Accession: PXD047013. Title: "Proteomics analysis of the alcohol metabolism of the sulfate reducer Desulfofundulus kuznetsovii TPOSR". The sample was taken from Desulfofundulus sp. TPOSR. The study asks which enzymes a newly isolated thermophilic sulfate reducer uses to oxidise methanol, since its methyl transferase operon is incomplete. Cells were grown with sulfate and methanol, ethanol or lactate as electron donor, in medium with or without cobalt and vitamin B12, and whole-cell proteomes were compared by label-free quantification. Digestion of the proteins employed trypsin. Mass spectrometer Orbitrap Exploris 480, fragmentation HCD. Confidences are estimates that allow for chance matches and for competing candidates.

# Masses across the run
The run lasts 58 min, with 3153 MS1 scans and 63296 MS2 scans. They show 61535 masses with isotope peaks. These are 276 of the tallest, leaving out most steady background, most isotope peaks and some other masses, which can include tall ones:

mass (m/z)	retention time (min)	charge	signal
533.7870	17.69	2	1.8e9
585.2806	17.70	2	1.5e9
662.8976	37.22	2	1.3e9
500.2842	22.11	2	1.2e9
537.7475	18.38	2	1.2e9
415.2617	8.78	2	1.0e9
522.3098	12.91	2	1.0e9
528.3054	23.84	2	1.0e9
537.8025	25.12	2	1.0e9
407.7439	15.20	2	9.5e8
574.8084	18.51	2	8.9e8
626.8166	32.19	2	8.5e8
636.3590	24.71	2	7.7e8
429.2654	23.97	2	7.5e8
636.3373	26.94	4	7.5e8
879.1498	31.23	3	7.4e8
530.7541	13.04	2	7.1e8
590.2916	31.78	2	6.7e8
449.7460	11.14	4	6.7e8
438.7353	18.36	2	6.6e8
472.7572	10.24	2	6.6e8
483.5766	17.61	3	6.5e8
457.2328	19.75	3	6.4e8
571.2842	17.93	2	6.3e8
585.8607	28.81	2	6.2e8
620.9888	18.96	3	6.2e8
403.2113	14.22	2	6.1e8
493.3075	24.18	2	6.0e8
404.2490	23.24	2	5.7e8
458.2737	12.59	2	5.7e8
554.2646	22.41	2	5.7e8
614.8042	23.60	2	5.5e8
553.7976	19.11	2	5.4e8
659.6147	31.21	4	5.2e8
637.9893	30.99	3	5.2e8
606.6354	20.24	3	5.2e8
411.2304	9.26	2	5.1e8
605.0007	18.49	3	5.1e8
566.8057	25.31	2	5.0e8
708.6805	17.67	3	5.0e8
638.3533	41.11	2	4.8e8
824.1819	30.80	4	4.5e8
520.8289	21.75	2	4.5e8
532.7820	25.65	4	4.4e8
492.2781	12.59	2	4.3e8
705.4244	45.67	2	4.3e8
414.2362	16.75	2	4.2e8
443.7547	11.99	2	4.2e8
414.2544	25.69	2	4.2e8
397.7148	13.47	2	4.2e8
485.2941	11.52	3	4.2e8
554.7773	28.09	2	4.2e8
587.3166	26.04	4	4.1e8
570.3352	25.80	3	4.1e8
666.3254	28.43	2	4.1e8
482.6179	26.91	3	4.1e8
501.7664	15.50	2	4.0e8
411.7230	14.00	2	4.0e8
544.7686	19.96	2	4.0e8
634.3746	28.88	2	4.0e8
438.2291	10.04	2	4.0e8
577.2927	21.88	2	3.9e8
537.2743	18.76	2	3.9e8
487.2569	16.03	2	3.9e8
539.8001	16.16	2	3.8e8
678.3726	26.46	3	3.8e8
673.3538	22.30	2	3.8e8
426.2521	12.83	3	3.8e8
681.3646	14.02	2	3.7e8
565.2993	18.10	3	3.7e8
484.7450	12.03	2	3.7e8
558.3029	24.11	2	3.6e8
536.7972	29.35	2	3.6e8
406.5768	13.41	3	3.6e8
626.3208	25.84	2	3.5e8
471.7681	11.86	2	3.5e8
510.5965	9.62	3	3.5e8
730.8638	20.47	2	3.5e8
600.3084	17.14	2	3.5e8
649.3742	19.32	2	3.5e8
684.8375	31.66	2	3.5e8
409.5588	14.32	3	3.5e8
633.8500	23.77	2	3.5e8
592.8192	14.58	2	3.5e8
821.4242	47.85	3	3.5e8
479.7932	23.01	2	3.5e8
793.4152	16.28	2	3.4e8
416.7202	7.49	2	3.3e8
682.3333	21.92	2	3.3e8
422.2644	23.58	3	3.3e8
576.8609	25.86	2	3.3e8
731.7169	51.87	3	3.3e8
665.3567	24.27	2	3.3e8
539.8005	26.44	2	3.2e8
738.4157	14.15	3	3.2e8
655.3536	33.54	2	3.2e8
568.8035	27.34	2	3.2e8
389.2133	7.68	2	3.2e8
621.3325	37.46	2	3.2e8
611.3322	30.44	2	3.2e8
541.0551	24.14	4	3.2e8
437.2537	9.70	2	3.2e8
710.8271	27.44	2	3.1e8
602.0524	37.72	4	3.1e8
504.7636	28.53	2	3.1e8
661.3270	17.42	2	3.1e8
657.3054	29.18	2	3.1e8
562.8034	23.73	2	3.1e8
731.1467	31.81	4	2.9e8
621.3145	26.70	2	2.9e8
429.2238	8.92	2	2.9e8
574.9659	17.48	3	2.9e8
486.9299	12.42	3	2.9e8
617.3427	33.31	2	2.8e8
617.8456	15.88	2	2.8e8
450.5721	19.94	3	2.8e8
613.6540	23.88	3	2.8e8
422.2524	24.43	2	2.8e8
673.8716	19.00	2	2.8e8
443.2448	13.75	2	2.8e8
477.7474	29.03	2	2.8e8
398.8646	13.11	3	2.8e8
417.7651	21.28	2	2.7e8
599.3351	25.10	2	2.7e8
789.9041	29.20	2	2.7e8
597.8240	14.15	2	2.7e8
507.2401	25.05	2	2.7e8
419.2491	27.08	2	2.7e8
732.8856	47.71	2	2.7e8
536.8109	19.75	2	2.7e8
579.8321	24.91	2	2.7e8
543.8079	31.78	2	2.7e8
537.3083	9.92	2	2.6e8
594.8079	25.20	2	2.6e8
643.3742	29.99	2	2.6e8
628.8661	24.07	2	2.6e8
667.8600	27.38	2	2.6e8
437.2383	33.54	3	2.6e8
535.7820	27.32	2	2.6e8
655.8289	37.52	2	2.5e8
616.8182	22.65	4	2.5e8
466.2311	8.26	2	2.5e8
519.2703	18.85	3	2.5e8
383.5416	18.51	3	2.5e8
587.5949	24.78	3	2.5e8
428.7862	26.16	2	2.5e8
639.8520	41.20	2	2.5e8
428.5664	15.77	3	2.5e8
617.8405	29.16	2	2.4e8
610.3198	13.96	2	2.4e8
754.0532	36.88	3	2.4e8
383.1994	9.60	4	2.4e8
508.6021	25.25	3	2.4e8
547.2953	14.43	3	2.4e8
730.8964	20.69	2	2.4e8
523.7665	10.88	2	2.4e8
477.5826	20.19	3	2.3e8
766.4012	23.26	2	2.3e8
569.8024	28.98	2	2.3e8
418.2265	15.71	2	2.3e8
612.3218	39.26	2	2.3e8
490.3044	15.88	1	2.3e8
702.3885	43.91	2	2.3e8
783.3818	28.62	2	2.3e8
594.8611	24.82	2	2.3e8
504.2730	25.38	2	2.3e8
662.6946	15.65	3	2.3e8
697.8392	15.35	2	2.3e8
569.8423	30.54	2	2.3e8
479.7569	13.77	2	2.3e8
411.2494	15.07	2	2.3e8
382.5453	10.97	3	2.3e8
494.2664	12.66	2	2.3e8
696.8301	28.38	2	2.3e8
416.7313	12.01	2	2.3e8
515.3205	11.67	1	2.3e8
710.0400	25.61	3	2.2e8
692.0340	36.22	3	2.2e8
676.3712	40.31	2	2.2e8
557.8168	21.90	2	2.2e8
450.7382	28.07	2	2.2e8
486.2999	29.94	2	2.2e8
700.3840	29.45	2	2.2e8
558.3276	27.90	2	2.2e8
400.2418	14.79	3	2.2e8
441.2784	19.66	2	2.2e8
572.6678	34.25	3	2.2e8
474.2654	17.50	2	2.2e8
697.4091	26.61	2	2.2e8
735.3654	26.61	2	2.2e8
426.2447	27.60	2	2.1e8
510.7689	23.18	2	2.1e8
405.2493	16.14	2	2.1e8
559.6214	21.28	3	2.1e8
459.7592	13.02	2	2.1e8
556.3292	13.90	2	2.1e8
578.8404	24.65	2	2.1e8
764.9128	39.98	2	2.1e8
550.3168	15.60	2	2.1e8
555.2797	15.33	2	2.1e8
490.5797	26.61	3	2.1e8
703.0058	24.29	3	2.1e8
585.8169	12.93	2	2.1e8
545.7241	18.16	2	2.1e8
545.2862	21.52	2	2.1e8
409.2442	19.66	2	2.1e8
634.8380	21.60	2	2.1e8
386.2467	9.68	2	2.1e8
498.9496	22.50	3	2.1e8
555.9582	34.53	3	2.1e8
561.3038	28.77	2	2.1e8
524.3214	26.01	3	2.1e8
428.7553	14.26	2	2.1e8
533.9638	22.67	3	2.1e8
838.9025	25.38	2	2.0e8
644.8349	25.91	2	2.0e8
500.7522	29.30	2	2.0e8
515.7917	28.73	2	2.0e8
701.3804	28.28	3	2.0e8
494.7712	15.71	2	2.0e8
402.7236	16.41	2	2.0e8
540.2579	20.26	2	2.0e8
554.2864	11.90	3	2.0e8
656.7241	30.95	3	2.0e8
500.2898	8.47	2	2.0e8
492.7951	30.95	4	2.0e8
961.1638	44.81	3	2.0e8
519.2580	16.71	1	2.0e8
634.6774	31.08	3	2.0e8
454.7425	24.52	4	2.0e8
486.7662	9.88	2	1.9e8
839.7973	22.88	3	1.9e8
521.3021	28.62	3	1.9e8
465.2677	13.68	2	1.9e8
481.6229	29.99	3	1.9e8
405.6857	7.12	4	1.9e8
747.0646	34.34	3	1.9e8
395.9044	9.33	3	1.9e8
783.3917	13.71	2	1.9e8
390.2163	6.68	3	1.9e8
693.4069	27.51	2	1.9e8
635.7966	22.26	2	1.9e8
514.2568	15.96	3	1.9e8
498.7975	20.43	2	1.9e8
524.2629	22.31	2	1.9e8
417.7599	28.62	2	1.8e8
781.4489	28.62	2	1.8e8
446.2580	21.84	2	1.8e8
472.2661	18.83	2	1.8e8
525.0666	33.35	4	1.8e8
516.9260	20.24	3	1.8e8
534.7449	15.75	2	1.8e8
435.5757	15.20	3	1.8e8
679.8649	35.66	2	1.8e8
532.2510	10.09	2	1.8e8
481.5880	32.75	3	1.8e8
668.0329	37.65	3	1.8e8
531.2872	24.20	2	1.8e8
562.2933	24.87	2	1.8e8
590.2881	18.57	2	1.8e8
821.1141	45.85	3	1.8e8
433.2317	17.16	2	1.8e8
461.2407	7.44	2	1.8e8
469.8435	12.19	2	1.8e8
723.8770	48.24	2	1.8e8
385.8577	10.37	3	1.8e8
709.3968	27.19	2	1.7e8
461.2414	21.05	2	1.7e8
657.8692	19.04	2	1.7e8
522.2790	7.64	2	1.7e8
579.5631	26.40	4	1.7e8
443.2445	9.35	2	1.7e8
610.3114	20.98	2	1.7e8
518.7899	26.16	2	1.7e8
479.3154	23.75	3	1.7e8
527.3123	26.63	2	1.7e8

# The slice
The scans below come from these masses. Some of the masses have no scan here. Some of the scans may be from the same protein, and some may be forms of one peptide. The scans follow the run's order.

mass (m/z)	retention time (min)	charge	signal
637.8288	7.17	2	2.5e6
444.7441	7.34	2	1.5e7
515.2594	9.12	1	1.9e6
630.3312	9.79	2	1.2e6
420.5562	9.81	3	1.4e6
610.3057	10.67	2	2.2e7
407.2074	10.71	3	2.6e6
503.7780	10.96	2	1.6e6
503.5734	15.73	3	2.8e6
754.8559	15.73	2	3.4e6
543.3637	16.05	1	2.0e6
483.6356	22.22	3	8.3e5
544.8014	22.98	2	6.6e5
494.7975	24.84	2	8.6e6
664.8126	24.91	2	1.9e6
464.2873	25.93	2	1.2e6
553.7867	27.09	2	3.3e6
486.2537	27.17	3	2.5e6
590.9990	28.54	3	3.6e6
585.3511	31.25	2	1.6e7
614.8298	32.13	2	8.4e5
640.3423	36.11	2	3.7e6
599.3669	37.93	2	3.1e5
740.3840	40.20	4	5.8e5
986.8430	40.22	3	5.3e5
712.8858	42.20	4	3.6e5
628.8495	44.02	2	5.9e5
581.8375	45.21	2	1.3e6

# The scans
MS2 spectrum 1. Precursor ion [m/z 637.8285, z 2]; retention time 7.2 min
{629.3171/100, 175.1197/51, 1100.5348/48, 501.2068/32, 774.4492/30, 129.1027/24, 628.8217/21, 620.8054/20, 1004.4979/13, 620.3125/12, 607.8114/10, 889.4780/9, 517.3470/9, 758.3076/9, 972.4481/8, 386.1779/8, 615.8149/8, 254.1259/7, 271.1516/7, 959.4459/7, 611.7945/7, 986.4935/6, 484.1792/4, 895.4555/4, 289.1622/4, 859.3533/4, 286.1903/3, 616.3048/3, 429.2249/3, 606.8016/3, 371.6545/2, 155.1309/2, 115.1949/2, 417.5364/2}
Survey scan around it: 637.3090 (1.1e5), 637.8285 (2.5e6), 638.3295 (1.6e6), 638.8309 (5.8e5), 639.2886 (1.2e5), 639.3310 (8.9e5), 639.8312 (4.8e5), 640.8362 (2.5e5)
Matched peaks:
y1 +R: 175.1197
y4 +TLK: 517.3470
y6 +QE: 774.4492
y7 +D: 889.4780
y8 +D: 1004.4979
b2 +NR: 271.1516
b3 +D: 386.1779
b4 +D: 501.2068
b6 +QE: 758.3076
b7 +T: 859.3533
b8 +L: 972.4481
b9 +K: 1100.5348
y2-NH3: 286.1903
y8-H2O: 986.4935
b2-NH3: 254.1259
b4-NH3: 484.1792
precursor-H2O^2: 628.8217
precursor-NH3^2: 629.3171
Peptide: NRDDQETLKR (0.99)
Protein: MoxR-like ATPase (SAMN02745219_02810, A0A1M6K7R0, Desulfofundulus thermosubterraneus)

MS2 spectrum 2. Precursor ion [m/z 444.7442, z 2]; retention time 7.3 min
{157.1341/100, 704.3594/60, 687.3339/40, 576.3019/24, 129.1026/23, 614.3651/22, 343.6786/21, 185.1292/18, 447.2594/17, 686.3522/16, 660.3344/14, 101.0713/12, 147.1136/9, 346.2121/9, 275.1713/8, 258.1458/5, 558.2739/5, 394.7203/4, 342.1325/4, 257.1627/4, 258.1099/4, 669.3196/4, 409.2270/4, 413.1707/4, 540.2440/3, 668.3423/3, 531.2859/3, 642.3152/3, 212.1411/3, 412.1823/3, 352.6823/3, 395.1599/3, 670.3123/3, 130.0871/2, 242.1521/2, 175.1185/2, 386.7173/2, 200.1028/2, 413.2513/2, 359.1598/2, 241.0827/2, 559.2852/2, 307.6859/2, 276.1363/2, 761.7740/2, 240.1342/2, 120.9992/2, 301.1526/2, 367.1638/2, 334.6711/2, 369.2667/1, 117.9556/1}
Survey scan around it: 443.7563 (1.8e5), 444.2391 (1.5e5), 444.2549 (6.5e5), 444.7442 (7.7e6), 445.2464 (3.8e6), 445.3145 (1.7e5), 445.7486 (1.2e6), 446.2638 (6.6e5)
Matched peaks:
y1 +K: 147.1136
y2 +Q: 275.1713
y3 +A: 346.2121
y4 +T: 447.2594
y5 +E: 576.3019
y6 +Q: 704.3594
y6^2: 352.6823
y7^2 +I: 409.2270
b2 +AI: 185.1292
y1-H2O: 129.1026
y1-NH3: 130.0871
y2-H2O: 257.1627
y2-NH3: 258.1458
y6-H2O: 686.3522
y6-NH3: 687.3339
y6-H2O^2: 343.6786
a2: 157.1341
int(AQ): 200.1028
int(IQ): 242.1521
int(QE): 258.1099
int(TAQ): 301.1526
int(QET): 359.1598
immonium Q: 101.0713
Peptide: AIQETAQK (0.99)
Protein: 4Fe-4S dicluster domain-containing protein (SAMN02745219_00971, A0A1M6DM77, Desulfofundulus thermosubterraneus)

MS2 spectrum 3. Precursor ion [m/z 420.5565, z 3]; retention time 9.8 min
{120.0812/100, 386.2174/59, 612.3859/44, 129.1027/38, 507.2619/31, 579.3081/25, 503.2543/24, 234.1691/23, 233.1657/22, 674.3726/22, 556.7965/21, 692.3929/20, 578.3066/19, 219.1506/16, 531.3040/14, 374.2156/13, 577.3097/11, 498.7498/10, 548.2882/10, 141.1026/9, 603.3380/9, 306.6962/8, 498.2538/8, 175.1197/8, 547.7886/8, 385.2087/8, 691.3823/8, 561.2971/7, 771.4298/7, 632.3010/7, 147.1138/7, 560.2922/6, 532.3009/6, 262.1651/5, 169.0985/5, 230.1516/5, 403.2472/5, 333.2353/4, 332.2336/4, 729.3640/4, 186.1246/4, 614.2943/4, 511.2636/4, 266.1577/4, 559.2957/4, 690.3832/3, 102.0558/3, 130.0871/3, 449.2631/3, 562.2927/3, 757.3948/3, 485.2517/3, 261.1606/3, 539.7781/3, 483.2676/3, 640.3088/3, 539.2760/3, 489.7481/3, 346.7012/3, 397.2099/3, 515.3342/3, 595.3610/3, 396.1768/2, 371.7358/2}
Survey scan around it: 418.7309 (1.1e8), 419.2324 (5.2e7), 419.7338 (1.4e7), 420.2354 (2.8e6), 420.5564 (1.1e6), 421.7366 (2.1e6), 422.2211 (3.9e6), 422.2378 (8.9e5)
Matched peaks:
y1 +R: 175.1197
y3 +AQ: 374.2156
y4 +E: 503.2543
y5 +E: 632.3010
y6 +P: 729.3640
y8^2 +RQ: 507.2619
y9^2 +V: 556.7965
b3 +FVR: 403.2472
b4 +Q: 531.3040
b4^2: 266.1577
b6 +PE: 757.3948
y4-H2O: 485.2517
y5-H2O: 614.2943
y8-H2O^2: 498.2538
y8-NH3^2: 498.7498
y9-H2O^2: 547.7886
y9-NH3^2: 548.2882
b3-NH3: 386.2174
a2: 219.1506
int(RQPE): 511.2636
immonium E: 102.0558
immonium F: 120.0812
Peptide: FVRQPEEAQR (0.99)
Protein: 4Fe-4S dicluster domain-containing protein (SAMN02745219_00971, A0A1M6DM77, Desulfofundulus thermosubterraneus)

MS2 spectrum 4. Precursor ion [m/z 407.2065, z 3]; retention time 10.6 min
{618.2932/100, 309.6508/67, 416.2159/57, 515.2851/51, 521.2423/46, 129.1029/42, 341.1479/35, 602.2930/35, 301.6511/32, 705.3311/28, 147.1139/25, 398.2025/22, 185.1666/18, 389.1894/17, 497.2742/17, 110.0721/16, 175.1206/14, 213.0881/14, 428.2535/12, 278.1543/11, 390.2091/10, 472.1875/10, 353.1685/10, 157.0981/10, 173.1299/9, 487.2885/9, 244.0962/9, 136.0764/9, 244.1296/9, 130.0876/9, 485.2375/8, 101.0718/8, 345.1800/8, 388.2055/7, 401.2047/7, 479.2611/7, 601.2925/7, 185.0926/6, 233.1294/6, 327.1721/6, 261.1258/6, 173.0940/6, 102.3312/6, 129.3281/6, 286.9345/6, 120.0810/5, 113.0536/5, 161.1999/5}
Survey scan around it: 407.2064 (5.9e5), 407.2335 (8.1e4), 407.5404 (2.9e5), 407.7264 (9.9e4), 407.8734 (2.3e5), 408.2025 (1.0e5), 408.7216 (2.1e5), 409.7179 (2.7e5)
Matched peaks:
y1 +K: 147.1139
y2 +M: 278.1543
y4 +DQ: 521.2423
y4^2: 261.1258
y5 +P: 618.2932
y5^2: 309.6508
y6 +S: 705.3311
y6^2: 353.1685
b2 +DK: 244.1296
b3 +T: 345.1800
b3^2: 173.0940
b4 +A: 416.2159
b5 +V: 515.2851
y1-H2O: 129.1029
y1-NH3: 130.0876
y3-H2O: 388.2055
y3-NH3: 389.1894
b3-H2O: 327.1721
b4-H2O: 398.2025
b5-H2O: 497.2742
a5: 487.2885
precursor-H2O^3: 401.2047
int(SP-CO): 157.0981
int(SP): 185.0926
int(PD): 213.0881
int(DQ): 244.0962
int(PDQ): 341.1479
int(PDQM): 472.1875
immonium Q: 101.0718
Peptide: DKTAVSPDQMK (0.99)
Protein: Septum site-determining protein MinD (SAMN02745219_01489, A0A1M6FJB3, Desulfofundulus thermosubterraneus)

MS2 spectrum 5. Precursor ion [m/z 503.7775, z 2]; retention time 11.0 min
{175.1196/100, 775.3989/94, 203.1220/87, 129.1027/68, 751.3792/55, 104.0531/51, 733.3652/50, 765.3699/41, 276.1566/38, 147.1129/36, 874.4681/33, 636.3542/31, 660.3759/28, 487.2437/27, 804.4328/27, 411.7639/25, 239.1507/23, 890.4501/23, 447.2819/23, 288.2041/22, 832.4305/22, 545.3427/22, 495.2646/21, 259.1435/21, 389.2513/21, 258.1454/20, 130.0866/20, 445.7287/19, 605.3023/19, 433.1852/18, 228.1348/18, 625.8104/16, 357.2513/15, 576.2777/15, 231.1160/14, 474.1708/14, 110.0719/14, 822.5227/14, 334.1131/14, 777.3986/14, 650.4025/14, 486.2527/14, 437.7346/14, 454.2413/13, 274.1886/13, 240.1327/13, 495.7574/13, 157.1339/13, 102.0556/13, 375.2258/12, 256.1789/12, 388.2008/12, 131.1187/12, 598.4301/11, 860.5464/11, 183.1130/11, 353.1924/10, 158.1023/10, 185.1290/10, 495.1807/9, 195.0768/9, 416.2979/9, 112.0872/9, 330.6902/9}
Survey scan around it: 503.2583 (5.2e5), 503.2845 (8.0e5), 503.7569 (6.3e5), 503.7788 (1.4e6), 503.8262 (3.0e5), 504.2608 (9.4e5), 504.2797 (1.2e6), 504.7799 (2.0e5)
Matched peaks:
y1 +R: 175.1196
y2 +V: 274.1886
y5 +YAQ: 636.3542
y6 +D: 751.3792
y7^2 +R: 454.2413
b2 +VR: 256.1789
b5 +DYA: 605.3023
b6 +Q: 733.3652
b7 +V: 832.4305
y7-NH3: 890.4501
y7-NH3^2: 445.7287
b2-NH3: 239.1507
b3-H2O: 353.1924
precursor-NH3^2: 495.2646
immonium R-NH3: 112.0872
Peptide: VRDYAQVR (0.99)
Protein: Holliday junction branch migration complex subunit RuvB (ruvB, A0A1M6H730, Desulfofundulus thermosubterraneus)
Another precursor seems to contribute: LASHKLPIK (2+), giving y1 147.1129, b2 185.1290, y3 357.2513, y5 598.4301, b6 650.4025, y7 822.5227

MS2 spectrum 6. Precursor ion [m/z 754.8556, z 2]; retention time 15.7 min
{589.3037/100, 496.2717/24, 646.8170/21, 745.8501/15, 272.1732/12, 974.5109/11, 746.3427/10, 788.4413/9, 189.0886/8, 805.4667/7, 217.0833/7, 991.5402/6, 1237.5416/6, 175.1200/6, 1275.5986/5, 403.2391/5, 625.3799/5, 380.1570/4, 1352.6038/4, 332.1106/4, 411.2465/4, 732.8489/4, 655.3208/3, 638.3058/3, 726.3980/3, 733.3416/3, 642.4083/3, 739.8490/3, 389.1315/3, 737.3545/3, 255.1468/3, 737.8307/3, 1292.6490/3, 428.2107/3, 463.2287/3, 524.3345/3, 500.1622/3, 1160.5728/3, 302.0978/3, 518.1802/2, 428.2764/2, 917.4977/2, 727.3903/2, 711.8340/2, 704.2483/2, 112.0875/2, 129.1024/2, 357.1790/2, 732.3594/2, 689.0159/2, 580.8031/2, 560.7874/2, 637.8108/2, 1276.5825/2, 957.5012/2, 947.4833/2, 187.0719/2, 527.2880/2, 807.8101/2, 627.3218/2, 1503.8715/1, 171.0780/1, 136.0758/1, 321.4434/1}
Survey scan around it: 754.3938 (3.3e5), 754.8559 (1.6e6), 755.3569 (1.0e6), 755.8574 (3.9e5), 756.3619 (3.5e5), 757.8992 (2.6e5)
Matched peaks:
y1 +R: 175.1200
y2 +P: 272.1732
y3 +R: 428.2764
y5 +TL: 642.4083
y6 +Y: 805.4667
y6^2: 403.2391
y8 +GE: 991.5402
y8^2: 496.2717
y9^2 +E: 560.7874
y10^2 +G: 589.3037
y11^2 +D: 646.8170
b2 +SE: 217.0833
b3 +D: 332.1106
b4 +G: 389.1315
b5 +E: 518.1802
b7 +GE: 704.2483
b11: 1237.5416
y2-NH3: 255.1468
y3-NH3: 411.2465
y4-NH3: 524.3345
y5-NH3: 625.3799
y6-NH3: 788.4413
y7-NH3: 917.4977
y8-NH3: 974.5109
y10-NH3: 1160.5728
y11-NH3: 1275.5986
y11-H2O^2: 637.8108
y11-NH3^2: 638.3058
b5-H2O: 500.1622
a2: 189.0886
precursor-H2O^2: 745.8501
precursor-NH3^2: 746.3427
int(GE): 187.0719
int(EDG): 302.0978
immonium R-NH3: 112.0875
immonium Y: 136.0758
Peptide: SEDGEGEYTLRPR (0.99)
Protein: Holliday junction branch migration complex subunit RuvB (ruvB, A0A1M6H730, Desulfofundulus thermosubterraneus)

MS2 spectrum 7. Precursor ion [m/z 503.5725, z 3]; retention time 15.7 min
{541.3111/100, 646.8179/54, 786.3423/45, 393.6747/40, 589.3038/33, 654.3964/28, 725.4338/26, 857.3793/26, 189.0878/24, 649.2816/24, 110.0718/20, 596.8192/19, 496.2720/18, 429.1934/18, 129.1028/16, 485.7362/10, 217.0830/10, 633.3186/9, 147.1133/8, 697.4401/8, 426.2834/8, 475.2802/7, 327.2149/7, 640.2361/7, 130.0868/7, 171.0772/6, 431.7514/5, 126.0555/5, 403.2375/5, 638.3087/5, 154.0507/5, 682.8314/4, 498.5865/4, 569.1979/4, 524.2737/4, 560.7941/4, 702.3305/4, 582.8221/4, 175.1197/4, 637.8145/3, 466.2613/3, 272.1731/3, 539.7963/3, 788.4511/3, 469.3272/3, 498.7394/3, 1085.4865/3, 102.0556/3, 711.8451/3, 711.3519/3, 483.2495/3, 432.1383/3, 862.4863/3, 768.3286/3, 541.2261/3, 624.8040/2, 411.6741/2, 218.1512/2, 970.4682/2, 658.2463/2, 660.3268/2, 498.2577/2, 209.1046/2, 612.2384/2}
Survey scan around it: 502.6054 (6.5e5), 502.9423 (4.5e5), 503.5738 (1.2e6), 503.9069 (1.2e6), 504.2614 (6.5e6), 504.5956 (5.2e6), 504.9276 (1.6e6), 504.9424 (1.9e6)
The same neutral mass as scan 6, at another charge and at about the same time. Shared peaks include that scan's b2, y1, y2, y6^2, y8^2, y9^2, y10^2 and y11^2.
Matched peaks:
y1 +R: 175.1197
y2 +P: 272.1731
y6^2: 403.2375
y8^2 +GE: 496.2720
y9^2 +E: 560.7941
y10^2 +G: 589.3038
y11^2 +D: 646.8179
b2 +SE: 217.0830
y6-NH3: 788.4511
y11-H2O^2: 637.8145
y11-NH3^2: 638.3087
y12-H2O^2: 702.3305
a2: 189.0878
immonium E: 102.0556
Peptide: SEDGEGEYTLRPR (0.98)
Protein: Holliday junction branch migration complex subunit RuvB (ruvB, A0A1M6H730, Desulfofundulus thermosubterraneus)

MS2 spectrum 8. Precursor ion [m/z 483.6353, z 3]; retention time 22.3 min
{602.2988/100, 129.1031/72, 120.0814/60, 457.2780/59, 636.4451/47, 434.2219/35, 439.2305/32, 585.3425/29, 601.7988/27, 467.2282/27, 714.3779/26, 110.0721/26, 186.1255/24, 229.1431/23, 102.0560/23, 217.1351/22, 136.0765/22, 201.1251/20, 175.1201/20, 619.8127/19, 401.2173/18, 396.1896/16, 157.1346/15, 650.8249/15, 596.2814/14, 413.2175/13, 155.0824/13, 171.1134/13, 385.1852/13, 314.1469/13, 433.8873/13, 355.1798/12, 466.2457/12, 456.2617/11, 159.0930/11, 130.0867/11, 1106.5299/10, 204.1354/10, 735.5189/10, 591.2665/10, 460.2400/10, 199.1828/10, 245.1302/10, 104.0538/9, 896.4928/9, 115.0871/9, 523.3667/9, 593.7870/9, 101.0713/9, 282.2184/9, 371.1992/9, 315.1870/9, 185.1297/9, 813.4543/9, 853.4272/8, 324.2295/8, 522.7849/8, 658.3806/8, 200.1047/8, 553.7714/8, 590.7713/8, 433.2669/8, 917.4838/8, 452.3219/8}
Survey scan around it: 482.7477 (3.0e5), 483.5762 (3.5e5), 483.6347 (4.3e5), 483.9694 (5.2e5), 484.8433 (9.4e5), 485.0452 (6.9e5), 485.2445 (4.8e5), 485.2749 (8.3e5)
Matched peaks:
y2 +GK: 204.1354
y5 +PGV: 457.2780
y5^2: 229.1431
y7 +GA: 585.3425
y8 +E: 714.3779
y9 +V: 813.4543
b2 +LA: 185.1297
b5 +KPL: 523.3667
b6 +L: 636.4451
b7 +V: 735.5189
y1-H2O: 129.1031
y1-NH3: 130.0867
y2-H2O: 186.1255
a2: 157.1346
int(PLL): 324.2295
immonium E: 102.0560
Peptide: LAKPLLVEGAPGVGK (0.99)
Protein: MoxR-like ATPase (SAMN02745219_02810, A0A1M6K7R0, Desulfofundulus thermosubterraneus)

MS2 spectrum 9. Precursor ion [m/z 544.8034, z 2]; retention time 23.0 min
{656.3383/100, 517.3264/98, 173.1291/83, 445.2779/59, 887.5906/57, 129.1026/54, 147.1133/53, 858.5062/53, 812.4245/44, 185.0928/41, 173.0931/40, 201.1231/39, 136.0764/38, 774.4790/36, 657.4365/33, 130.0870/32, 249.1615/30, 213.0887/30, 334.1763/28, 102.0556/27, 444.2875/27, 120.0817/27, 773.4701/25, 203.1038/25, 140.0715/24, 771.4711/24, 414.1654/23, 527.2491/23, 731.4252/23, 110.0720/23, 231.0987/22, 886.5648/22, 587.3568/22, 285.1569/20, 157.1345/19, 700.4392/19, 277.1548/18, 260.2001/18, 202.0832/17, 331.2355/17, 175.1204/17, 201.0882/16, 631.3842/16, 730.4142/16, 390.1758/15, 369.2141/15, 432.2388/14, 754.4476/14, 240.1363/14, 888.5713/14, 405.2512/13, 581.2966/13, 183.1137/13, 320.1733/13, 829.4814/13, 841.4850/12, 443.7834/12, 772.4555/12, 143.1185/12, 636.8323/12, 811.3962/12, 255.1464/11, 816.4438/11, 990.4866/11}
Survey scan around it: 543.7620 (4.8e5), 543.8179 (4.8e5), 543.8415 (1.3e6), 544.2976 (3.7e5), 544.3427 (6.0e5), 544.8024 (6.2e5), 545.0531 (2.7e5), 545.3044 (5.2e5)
Matched peaks:
y1 +K: 147.1133
y2 +L: 260.2001
y3 +A: 331.2355
y4 +N: 445.2779
y6 +LV: 657.4365
y7 +N: 771.4711
y8 +S: 858.5062
b2 +ET: 231.0987
y1-H2O: 129.1026
y1-NH3: 130.0870
y7-NH3: 754.4476
y8-NH3: 841.4850
b2-H2O: 213.0887
b4-H2O: 414.1654
b5-H2O: 527.2491
b8-H2O: 811.3962
a1: 102.0556
a2: 203.1038
int(VNA): 285.1569
Peptide: ETSNLVNALK (0.99)
Protein: DNA recombination protein RmuC (SAMN02745219_02356, A0A1M6IJX5, Desulfofundulus thermosubterraneus)

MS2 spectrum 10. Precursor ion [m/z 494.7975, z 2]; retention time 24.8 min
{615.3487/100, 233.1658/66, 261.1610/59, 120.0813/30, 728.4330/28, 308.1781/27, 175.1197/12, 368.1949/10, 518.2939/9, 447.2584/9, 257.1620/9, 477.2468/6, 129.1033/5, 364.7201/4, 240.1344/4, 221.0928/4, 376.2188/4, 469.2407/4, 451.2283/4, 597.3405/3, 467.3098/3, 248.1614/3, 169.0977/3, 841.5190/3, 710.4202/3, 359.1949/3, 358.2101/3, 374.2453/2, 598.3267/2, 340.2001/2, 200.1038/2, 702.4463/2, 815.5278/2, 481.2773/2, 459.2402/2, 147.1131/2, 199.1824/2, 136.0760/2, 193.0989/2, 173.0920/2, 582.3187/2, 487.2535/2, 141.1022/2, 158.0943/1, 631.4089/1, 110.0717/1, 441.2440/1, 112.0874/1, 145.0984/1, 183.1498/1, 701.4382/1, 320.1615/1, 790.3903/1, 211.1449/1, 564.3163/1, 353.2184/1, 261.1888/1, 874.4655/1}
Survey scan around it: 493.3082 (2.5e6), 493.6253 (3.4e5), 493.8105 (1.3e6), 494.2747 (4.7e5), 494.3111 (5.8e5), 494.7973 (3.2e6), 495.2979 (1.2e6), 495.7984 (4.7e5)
Matched peaks:
y1 +K: 147.1131
y2 +T: 248.1614
y3 +Q: 376.2188
y4 +A: 447.2584
y5 +A: 518.2939
y6 +P: 615.3487
y6^2: 308.1781
y7 +L: 728.4330
y7^2: 364.7201
y8 +L: 841.5190
b2 +FL: 261.1610
b3 +L: 374.2453
y1-H2O: 129.1033
y3-H2O: 358.2101
y3-NH3: 359.1949
y6-H2O: 597.3405
y6-NH3: 598.3267
y7-H2O: 710.4202
a2: 233.1658
int(PA-CO): 141.1022
int(PA): 169.0977
int(LP-CO): 183.1498
int(AQ): 200.1038
int(LP): 211.1449
int(PAA): 240.1344
int(LPAA): 353.2184
int(PAAQ): 368.1949
int(PAAQT): 469.2407
immonium F: 120.0813
Peptide: FLLPAAQTK (0.99)
Protein: Septum site-determining protein MinD (SAMN02745219_01489, A0A1M6FJB3, Desulfofundulus thermosubterraneus)

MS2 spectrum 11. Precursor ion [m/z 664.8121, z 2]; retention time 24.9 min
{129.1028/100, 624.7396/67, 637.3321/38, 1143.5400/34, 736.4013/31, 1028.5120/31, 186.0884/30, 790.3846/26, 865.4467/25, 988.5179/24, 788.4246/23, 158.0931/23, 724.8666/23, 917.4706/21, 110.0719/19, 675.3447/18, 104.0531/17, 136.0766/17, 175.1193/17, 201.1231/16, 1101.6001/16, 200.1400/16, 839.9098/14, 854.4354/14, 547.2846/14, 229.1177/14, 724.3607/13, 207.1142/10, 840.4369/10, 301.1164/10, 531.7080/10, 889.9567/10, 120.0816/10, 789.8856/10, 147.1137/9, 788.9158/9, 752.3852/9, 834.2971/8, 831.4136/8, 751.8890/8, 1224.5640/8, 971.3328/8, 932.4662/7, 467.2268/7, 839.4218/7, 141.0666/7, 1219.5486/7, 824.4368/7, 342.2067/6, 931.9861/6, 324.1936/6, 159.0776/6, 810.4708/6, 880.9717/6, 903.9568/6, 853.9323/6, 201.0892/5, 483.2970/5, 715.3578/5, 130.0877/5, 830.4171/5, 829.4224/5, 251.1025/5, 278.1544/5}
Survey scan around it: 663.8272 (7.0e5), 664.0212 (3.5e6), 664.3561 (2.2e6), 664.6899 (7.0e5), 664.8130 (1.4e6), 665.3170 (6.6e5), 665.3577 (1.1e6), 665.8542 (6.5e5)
Matched peaks:
y1 +R: 175.1193
y3 +YE: 467.2268
y5 +GL: 637.3321
y6 +V: 736.4013
y7 +E: 865.4467
y8 +Y: 1028.5120
y9 +D: 1143.5400
b2 +NA: 186.0884
b3 +D: 301.1164
a2: 158.0931
immonium Y: 136.0766
Peptide: NADYEVGLYER (0.99)
Protein: N-acetylmuramoyl-L-alanine amidase (SAMN02745219_02472, A0A1M6J073, Desulfofundulus thermosubterraneus)
Another precursor seems to contribute: EVLAEIQGSEVR (2+), giving b2 229.1177, b3 342.2067, y5 547.2846, y6 675.3447, y8 917.4706, y9 988.5179, y10 1101.6001

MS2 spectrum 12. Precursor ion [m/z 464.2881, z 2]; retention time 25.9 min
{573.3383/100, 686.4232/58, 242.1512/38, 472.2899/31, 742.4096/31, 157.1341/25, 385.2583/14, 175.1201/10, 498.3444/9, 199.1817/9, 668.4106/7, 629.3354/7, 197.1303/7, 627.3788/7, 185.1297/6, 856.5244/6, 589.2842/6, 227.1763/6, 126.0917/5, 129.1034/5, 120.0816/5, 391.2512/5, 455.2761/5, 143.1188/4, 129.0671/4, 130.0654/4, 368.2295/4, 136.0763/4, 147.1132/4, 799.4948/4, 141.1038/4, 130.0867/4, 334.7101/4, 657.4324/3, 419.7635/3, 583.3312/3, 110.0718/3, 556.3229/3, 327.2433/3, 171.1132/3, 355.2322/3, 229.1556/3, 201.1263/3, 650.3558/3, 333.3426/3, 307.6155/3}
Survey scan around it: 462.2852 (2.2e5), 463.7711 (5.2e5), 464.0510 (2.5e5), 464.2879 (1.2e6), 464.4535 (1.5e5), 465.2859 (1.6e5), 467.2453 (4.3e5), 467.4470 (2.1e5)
Matched peaks:
y1 +R: 175.1201
y3 +PL: 385.2583
y4 +S: 472.2899
y5 +T: 573.3383
y6 +L: 686.4232
y8 +GL: 856.5244
b2 +AG: 129.0671
b3 +L: 242.1512
b4 +L: 355.2322
y3-NH3: 368.2295
y6-H2O: 668.4106
y6-H2O^2: 334.7101
y7-H2O^2: 391.2512
y8-H2O^2: 419.7635
a4: 327.2433
int(GL-CO): 143.1188
int(GL): 171.1132
int(LL-CO): 199.1817
int(LL): 227.1763
Peptide: AGLLTSPLR (0.99)
Protein: Holliday junction branch migration complex subunit RuvB (ruvB, A0A1M6H730, Desulfofundulus thermosubterraneus)

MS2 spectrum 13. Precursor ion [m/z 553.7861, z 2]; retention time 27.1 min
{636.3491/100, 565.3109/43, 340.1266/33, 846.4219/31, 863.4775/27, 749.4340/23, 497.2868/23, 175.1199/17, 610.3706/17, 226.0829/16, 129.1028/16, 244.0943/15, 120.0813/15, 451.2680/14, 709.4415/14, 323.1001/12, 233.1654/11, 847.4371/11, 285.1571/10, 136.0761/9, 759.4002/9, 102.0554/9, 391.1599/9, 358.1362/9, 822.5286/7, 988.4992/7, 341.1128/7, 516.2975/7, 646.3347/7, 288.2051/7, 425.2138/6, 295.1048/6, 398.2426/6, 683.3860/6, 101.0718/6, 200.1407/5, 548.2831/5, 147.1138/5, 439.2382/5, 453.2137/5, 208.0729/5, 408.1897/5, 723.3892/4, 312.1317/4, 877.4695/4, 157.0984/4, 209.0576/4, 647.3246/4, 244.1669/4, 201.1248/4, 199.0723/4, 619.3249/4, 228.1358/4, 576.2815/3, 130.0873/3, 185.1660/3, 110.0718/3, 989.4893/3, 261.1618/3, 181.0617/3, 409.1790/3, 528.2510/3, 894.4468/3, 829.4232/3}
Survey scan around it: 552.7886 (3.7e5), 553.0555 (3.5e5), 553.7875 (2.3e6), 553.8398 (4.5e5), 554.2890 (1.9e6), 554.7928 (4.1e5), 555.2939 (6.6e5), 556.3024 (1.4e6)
Matched peaks:
y1 +R: 175.1199
y2 +L: 288.2051
y3 +Y: 451.2680
y4 +N: 565.3109
y5 +A: 636.3491
y6 +L: 749.4340
y7 +N: 863.4775
b2 +EN: 244.0943
b3 +N: 358.1362
y4-NH3: 548.2831
y5-NH3: 619.3249
b2-H2O: 226.0829
b3-H2O: 340.1266
b3-NH3: 341.1128
b4-H2O: 453.2137
a1: 102.0554
int(NL-CO): 200.1407
int(NL): 228.1358
immonium Y: 136.0761
Peptide: ENNLANYLR (0.99)
Protein: 4Fe-4S dicluster domain-containing protein (SAMN02745219_00971, A0A1M6DM77, Desulfofundulus thermosubterraneus)

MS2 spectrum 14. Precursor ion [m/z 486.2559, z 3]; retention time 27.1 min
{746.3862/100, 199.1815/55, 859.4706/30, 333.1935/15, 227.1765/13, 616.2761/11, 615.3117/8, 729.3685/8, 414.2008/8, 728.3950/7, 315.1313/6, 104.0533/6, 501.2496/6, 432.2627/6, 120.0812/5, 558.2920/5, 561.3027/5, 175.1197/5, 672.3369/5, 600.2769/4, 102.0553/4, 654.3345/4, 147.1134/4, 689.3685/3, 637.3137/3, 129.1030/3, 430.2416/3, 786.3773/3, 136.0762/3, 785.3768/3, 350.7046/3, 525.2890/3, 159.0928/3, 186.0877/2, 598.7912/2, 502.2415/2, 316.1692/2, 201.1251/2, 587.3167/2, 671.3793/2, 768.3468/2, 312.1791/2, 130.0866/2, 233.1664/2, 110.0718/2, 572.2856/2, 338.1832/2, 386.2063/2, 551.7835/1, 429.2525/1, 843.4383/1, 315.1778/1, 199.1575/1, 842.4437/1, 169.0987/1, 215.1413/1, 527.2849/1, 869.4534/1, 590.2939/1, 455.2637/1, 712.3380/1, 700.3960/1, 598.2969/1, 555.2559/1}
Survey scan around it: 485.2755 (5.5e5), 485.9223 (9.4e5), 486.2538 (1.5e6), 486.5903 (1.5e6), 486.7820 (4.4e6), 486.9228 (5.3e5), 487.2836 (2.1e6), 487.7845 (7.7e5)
Matched peaks: nothing assigned
Peptide: not identified

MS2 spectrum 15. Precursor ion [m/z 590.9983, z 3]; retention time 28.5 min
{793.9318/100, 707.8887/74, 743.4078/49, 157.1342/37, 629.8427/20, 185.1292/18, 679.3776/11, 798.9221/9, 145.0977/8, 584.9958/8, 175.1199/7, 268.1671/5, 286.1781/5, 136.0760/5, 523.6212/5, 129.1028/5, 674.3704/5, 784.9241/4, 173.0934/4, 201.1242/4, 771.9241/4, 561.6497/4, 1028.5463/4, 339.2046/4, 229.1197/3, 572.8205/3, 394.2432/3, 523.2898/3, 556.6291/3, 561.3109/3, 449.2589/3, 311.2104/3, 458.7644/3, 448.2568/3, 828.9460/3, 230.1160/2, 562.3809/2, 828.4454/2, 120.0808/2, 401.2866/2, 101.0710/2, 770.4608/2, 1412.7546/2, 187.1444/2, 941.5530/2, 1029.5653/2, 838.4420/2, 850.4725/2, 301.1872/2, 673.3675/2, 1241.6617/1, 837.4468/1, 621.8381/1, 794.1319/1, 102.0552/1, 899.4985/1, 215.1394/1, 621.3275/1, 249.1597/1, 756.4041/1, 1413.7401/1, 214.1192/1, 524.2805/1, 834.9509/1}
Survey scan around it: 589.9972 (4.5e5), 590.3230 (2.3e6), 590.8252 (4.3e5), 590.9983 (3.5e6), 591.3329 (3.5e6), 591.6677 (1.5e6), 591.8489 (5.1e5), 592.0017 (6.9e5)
Matched peaks: nothing assigned
Peptide: not identified

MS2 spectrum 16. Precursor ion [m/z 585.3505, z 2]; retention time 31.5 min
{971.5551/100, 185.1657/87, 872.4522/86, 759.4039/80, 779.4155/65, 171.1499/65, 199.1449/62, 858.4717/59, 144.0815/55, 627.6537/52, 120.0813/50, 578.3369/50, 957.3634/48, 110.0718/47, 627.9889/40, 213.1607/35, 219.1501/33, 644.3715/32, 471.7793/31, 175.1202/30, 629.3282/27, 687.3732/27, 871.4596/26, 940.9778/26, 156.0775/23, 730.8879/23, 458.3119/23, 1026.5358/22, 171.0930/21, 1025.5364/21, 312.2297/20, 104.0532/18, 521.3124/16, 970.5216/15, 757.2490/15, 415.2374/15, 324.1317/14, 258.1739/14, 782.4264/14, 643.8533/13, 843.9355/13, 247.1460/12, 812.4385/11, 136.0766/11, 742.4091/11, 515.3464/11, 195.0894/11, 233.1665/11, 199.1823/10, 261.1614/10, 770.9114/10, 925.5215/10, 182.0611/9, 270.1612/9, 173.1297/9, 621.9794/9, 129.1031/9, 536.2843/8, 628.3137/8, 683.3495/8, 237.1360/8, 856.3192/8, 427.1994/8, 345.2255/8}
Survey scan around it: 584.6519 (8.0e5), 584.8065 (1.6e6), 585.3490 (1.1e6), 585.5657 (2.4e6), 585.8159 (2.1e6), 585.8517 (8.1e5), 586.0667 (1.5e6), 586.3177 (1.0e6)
Matched peaks:
y1 +R: 175.1202
y3 +GL: 345.2255
y4 +I: 458.3119
y6 +AD: 644.3715
y7 +D: 759.4039
y8 +V: 858.4717
y9 +L: 971.5551
b2 +VV: 199.1449
b3 +L: 312.2297
a2: 171.1499
Peptide: VVLVDADIGLR (0.99)
Protein: Septum site-determining protein MinD (SAMN02745219_01489, A0A1M6FJB3, Desulfofundulus thermosubterraneus)

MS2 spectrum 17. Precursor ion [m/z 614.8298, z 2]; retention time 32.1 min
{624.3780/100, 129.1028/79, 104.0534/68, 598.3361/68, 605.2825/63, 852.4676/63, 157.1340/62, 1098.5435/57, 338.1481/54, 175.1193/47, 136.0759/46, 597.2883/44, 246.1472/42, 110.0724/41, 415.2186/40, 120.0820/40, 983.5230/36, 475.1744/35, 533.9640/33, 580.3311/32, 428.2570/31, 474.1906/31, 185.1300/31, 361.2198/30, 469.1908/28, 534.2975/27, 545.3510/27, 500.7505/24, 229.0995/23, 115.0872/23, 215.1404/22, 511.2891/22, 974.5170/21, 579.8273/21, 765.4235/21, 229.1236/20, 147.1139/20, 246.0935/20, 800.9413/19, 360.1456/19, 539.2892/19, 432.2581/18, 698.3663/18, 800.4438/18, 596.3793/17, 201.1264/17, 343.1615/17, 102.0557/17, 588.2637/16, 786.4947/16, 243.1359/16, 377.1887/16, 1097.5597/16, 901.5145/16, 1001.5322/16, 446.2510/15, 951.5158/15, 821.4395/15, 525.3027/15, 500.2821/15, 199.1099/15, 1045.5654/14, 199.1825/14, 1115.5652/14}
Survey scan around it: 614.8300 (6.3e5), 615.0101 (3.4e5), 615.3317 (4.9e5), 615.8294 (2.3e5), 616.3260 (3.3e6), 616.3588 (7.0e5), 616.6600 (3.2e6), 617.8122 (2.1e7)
Matched peaks:
y2 +NL: 246.1472
y3 +M: 377.1887
y5 +PM: 605.2825
y10: 1115.5652
b4: 428.2570
b5 +P: 525.3027
b6 +V: 624.3780
b7^2 +P: 361.2198
b8 +M: 852.4676
b9 +M: 983.5230
b10 +N: 1097.5597
y2-NH3: 229.1236
y5-NH3: 588.2637
y10-NH3: 1098.5435
a6: 596.3793
int(PMM): 360.1456
int(PMMN): 474.1906
immonium E: 102.0557
immonium M: 104.0534
Peptide: IKGEPVPMMNL (0.99)
Protein: a variant or close relative of Septum site-determining protein MinD (SAMN02745219_01489, A0A1M6FJB3, Desulfofundulus thermosubterraneus)

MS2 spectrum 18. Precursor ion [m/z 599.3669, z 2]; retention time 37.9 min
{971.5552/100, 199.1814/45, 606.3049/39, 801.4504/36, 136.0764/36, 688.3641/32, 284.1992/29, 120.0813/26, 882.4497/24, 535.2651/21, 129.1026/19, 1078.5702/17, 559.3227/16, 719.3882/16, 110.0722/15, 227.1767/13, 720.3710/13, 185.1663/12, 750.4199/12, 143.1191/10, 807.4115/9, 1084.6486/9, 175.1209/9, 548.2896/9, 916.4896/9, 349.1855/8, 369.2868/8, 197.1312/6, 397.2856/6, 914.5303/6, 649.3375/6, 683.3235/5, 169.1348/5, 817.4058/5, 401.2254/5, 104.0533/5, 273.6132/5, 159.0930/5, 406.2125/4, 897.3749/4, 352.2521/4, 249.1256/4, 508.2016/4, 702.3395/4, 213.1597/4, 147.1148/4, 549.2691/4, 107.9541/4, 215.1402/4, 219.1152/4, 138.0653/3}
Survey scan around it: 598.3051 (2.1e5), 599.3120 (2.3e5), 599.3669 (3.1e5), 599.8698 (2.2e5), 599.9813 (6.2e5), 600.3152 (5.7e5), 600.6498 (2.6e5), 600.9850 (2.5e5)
Matched peaks:
y1 +R: 175.1209
y5: 559.3227
y6 +E: 688.3641
y7 +L: 801.4504
y7^2: 401.2254
y8 +L: 914.5303
y9 +G: 971.5552
y10 +I: 1084.6486
b2 +II: 227.1767
b3 +G: 284.1992
b4 +L: 397.2856
a2: 199.1814
a4: 369.2868
Peptide: IIGLLEAAELR (0.99)
Protein: Septum site-determining protein MinD (SAMN02745219_01489, A0A1M6FJB3, Desulfofundulus thermosubterraneus)
Another precursor seems to contribute: LVSGYEAPVYIAWSSR (3+), giving b2 213.1597, y3 349.1855, y4 535.2651, y5 606.3049, y6 719.3882, y7 882.4497, y9 1078.5702

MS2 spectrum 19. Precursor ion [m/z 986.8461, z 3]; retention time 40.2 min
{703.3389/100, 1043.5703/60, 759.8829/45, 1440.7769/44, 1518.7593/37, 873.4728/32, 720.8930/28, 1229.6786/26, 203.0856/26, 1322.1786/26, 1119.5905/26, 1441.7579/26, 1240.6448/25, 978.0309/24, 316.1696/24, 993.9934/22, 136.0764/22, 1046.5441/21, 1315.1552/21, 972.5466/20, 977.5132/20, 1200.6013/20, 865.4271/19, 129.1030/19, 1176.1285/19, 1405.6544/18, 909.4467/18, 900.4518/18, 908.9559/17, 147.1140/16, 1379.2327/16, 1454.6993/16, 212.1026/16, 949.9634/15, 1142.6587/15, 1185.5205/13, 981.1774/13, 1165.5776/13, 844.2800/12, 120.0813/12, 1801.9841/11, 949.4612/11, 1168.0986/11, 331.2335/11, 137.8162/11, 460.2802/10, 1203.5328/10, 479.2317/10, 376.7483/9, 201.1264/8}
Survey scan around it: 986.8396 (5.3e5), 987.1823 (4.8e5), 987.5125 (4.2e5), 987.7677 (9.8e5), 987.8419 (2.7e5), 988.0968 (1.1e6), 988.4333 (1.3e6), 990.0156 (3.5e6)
Matched peaks:
y1 +K: 147.1140
y3 +LA: 331.2335
y4 +E: 460.2802
y8: 873.4728
y9 +V: 972.5466
y10 +A: 1043.5703
y11 +V: 1142.6587
y12 +S: 1229.6786
y14 +PN: 1440.7769
y14^2: 720.8930
y18^2: 977.5132
y20^2 +FH: 1119.5905
y21^2 +I: 1176.1285
y22^2 +E: 1240.6448
y23^2 +Y: 1322.1786
b2 +MA: 203.0856
b3 +L: 316.1696
b4 +Y: 479.2317
b11: 1405.6544
b11^2: 703.3389
b12 +I: 1518.7593
b12^2: 759.8829
b14^2 +PN: 865.4271
b15^2 +S: 908.9559
b17^2 +VA: 993.9934
b21^2: 1200.6013
y1-H2O: 129.1030
y2-NH3: 201.1264
b16-H2O^2: 949.4612
b16-NH3^2: 949.9634
precursor-NH3^3: 981.1774
int(PN): 212.1026
immonium F: 120.0813
immonium Y: 136.0764
Peptide: MALYEIFHREDIPNSVAVNEAVELAK (0.99)
Protein: Transcription antitermination protein NusB (nusB, A0A1M6I593, Desulfofundulus thermosubterraneus)

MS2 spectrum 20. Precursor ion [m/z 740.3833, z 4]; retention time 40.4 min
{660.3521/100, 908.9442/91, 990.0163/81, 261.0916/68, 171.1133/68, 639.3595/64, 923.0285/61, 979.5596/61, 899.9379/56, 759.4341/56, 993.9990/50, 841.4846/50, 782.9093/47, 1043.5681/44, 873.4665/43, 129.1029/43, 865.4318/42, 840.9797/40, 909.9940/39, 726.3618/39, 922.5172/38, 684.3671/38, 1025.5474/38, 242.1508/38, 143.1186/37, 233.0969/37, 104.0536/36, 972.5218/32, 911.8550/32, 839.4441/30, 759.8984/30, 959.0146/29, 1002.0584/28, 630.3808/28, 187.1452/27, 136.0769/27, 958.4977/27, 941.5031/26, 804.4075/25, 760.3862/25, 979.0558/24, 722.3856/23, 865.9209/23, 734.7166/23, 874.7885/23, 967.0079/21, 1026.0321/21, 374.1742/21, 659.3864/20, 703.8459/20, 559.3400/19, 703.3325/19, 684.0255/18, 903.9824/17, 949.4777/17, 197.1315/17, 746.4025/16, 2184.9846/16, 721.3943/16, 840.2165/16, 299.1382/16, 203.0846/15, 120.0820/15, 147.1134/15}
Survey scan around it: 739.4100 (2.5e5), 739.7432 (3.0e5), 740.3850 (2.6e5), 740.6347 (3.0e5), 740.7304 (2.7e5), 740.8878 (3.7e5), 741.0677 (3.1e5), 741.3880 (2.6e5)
The same neutral mass as scan 19, at another charge and at about the same time. The peaks in common include scan 19's b2, b11^2, b14^2, b15^2, b17^2, y1, y8 and y10.
Matched peaks:
y1 +K: 147.1134
y5: 559.3400
y6 +A: 630.3808
y7 +E: 759.4341
y8 +N: 873.4665
y9 +V: 972.5218
y10 +A: 1043.5681
b2 +MA: 203.0846
b11^2: 703.3325
b14^2 +IPN: 865.4318
b15^2 +S: 908.9442
b17^2 +VA: 993.9990
y1-H2O: 129.1029
y10-H2O: 1025.5474
b15-H2O^2: 899.9379
b16-H2O^2: 949.4777
immonium M: 104.0536
immonium F: 120.0820
immonium Y: 136.0769
Peptide: MALYEIFHREDIPNSVAVNEAVELAK (0.90)
Protein: Transcription antitermination protein NusB (nusB, A0A1M6I593, Desulfofundulus thermosubterraneus)

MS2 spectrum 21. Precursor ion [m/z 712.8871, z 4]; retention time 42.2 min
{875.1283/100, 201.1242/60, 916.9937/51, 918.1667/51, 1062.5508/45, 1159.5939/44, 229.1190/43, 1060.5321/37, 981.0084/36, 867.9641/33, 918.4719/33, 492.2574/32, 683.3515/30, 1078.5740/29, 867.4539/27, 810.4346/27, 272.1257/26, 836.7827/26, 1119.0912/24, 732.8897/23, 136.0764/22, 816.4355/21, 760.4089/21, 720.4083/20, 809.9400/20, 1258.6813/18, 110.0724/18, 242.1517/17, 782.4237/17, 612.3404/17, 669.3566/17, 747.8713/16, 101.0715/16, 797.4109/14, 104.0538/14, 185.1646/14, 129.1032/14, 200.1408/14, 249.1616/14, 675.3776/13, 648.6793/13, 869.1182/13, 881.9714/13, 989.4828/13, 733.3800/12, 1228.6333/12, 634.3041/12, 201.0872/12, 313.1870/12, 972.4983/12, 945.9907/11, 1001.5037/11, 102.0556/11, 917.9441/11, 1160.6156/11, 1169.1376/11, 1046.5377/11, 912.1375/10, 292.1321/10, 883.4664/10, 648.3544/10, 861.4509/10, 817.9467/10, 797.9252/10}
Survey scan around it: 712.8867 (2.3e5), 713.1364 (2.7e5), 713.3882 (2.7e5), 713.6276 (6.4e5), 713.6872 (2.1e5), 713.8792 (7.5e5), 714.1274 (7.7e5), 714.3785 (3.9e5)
Matched peaks:
y9: 1078.5740
y13^2: 760.4089
y14^2 +V: 809.9400
y15^2 +D: 867.4539
y16^2 +V: 916.9937
y17^2 +Q: 981.0084
y18^2 +Y: 1062.5508
y19^2 +L: 1119.0912
y23^3: 883.4664
b2 +EA: 201.0872
b3 +A: 272.1257
b6 +LQV: 612.3404
y17-NH3^2: 972.4983
a1: 102.0556
int(ALQ): 313.1870
immonium Q: 101.0715
immonium H: 110.0724
immonium Y: 136.0764
y14^2 iso1: 810.4346
Peptide: EAALQVLYQVDVARVDPEEALNHLR (0.90)
Protein: Transcription antitermination protein NusB (nusB, A0A1M6I593, Desulfofundulus thermosubterraneus)

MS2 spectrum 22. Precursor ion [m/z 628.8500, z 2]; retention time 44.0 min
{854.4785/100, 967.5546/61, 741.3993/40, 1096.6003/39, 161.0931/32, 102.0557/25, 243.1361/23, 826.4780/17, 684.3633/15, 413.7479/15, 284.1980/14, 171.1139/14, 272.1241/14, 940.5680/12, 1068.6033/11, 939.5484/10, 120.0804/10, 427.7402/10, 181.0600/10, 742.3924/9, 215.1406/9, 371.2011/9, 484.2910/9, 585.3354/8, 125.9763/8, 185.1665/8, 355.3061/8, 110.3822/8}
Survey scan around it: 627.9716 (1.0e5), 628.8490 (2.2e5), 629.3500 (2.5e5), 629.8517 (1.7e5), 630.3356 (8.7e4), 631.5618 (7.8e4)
Matched peaks:
y2 +AA: 161.0931
b6: 684.3633
b7 +G: 741.3993
b7^2: 371.2011
b8 +L: 854.4785
b8^2: 427.7402
b9 +L: 967.5546
b9^2: 484.2910
b10 +E: 1096.6003
y3-H2O: 272.1241
a8: 826.4780
int(IG): 171.1139
int(LE-CO): 215.1406
int(LE): 243.1361
int(IIG): 284.1980
immonium E: 102.0557
Peptide: DADRIIGLLEAA (0.80); none of these (0.20)
Protein: Septum site-determining protein MinD (SAMN02745219_01489, A0A1M6FJB3, Desulfofundulus thermosubterraneus), if the peptide is right

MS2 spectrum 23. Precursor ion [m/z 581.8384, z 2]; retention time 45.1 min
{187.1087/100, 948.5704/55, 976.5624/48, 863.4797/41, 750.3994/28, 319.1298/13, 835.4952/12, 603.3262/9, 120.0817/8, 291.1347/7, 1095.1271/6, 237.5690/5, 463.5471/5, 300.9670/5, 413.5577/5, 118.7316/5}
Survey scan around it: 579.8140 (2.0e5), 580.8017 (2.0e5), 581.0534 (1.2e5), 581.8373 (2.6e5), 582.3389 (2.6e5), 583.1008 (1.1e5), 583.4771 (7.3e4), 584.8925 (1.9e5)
Matched peaks:
y2 +PA: 187.1087
b5: 603.3262
b6 +F: 750.3994
b7 +L: 863.4797
b8 +L: 976.5624
a8: 948.5704
immonium F: 120.0817
Peptide: RFEGLFLLPA (0.90)
Protein: Septum site-determining protein MinD (SAMN02745219_01489, A0A1M6FJB3, Desulfofundulus thermosubterraneus)

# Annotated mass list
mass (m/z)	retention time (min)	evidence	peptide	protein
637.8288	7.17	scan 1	NRDDQETLKR	MoxR-like ATPase (A0A1M6K7R0)
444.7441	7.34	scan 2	AIQETAQK	4Fe-4S dicluster domain-containing protein (A0A1M6DM77)
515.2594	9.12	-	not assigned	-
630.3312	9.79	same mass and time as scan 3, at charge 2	FVRQPEEAQR	4Fe-4S dicluster domain-containing protein (A0A1M6DM77)
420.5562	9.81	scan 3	FVRQPEEAQR	4Fe-4S dicluster domain-containing protein (A0A1M6DM77)
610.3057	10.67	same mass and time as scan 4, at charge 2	DKTAVSPDQMK	Septum site-determining protein MinD (A0A1M6FJB3)
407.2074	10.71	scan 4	DKTAVSPDQMK	Septum site-determining protein MinD (A0A1M6FJB3)
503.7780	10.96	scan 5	VRDYAQVR	ruvB
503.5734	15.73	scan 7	SEDGEGEYTLRPR	ruvB
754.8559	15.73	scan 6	SEDGEGEYTLRPR	ruvB
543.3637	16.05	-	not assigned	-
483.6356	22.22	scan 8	LAKPLLVEGAPGVGK	MoxR-like ATPase (A0A1M6K7R0)
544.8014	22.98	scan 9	ETSNLVNALK	DNA recombination protein RmuC (A0A1M6IJX5)
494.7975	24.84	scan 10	FLLPAAQTK	Septum site-determining protein MinD (A0A1M6FJB3)
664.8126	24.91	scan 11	NADYEVGLYER	N-acetylmuramoyl-L-alanine amidase (A0A1M6J073)
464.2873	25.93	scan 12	AGLLTSPLR	ruvB
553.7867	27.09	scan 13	ENNLANYLR	4Fe-4S dicluster domain-containing protein (A0A1M6DM77)
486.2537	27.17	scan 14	not assigned	-
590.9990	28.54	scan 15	not assigned	-
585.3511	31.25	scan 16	VVLVDADIGLR	Septum site-determining protein MinD (A0A1M6FJB3)
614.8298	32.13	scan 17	IKGEPVPMMNL	a variant or close relative of Septum site-determining protein MinD (A0A1M6FJB3)
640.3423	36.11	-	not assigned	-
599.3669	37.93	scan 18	IIGLLEAAELR	Septum site-determining protein MinD (A0A1M6FJB3)
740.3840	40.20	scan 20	MALYEIFHREDIPNSVAVNEAVELAK	nusB
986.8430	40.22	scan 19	MALYEIFHREDIPNSVAVNEAVELAK	nusB
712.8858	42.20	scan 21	EAALQVLYQVDVARVDPEEALNHLR	nusB
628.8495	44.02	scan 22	DADRIIGLLEAA (uncertain)	Septum site-determining protein MinD (A0A1M6FJB3), if the peptide is right
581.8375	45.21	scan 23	RFEGLFLLPA	Septum site-determining protein MinD (A0A1M6FJB3)

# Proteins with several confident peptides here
- Scans 1 and 8: 2 peptides of MoxR-like ATPase (SAMN02745219_02810, A0A1M6K7R0, Desulfofundulus thermosubterraneus). These scans cover residues 33-47 and 271-280 of its 313 residues.
- Scans 2, 3 and 13: 3 peptides of 4Fe-4S dicluster domain-containing protein (SAMN02745219_00971, A0A1M6DM77, Desulfofundulus thermosubterraneus). These scans cover residues 7-14, 40-49 and 57-65 of its 320 residues.
- Scans 4, 10, 16, 17, 18 and 23: 6 peptides of Septum site-determining protein MinD (SAMN02745219_01489, A0A1M6FJB3, Desulfofundulus thermosubterraneus) or of its close relatives. Scan 22 may belong here too.
- Scans 5, 6, 7 and 12: 3 peptides of Holliday junction branch migration complex subunit RuvB (ruvB, A0A1M6H730, Desulfofundulus thermosubterraneus). These scans cover residues 12-24, 162-170 and 228-235 of its 340 residues.
- Scans 19, 20 and 21: 2 peptides of Transcription antitermination protein NusB (nusB, A0A1M6I593, Desulfofundulus thermosubterraneus). These scans cover residues 8-32 and 106-131 of its 164 residues.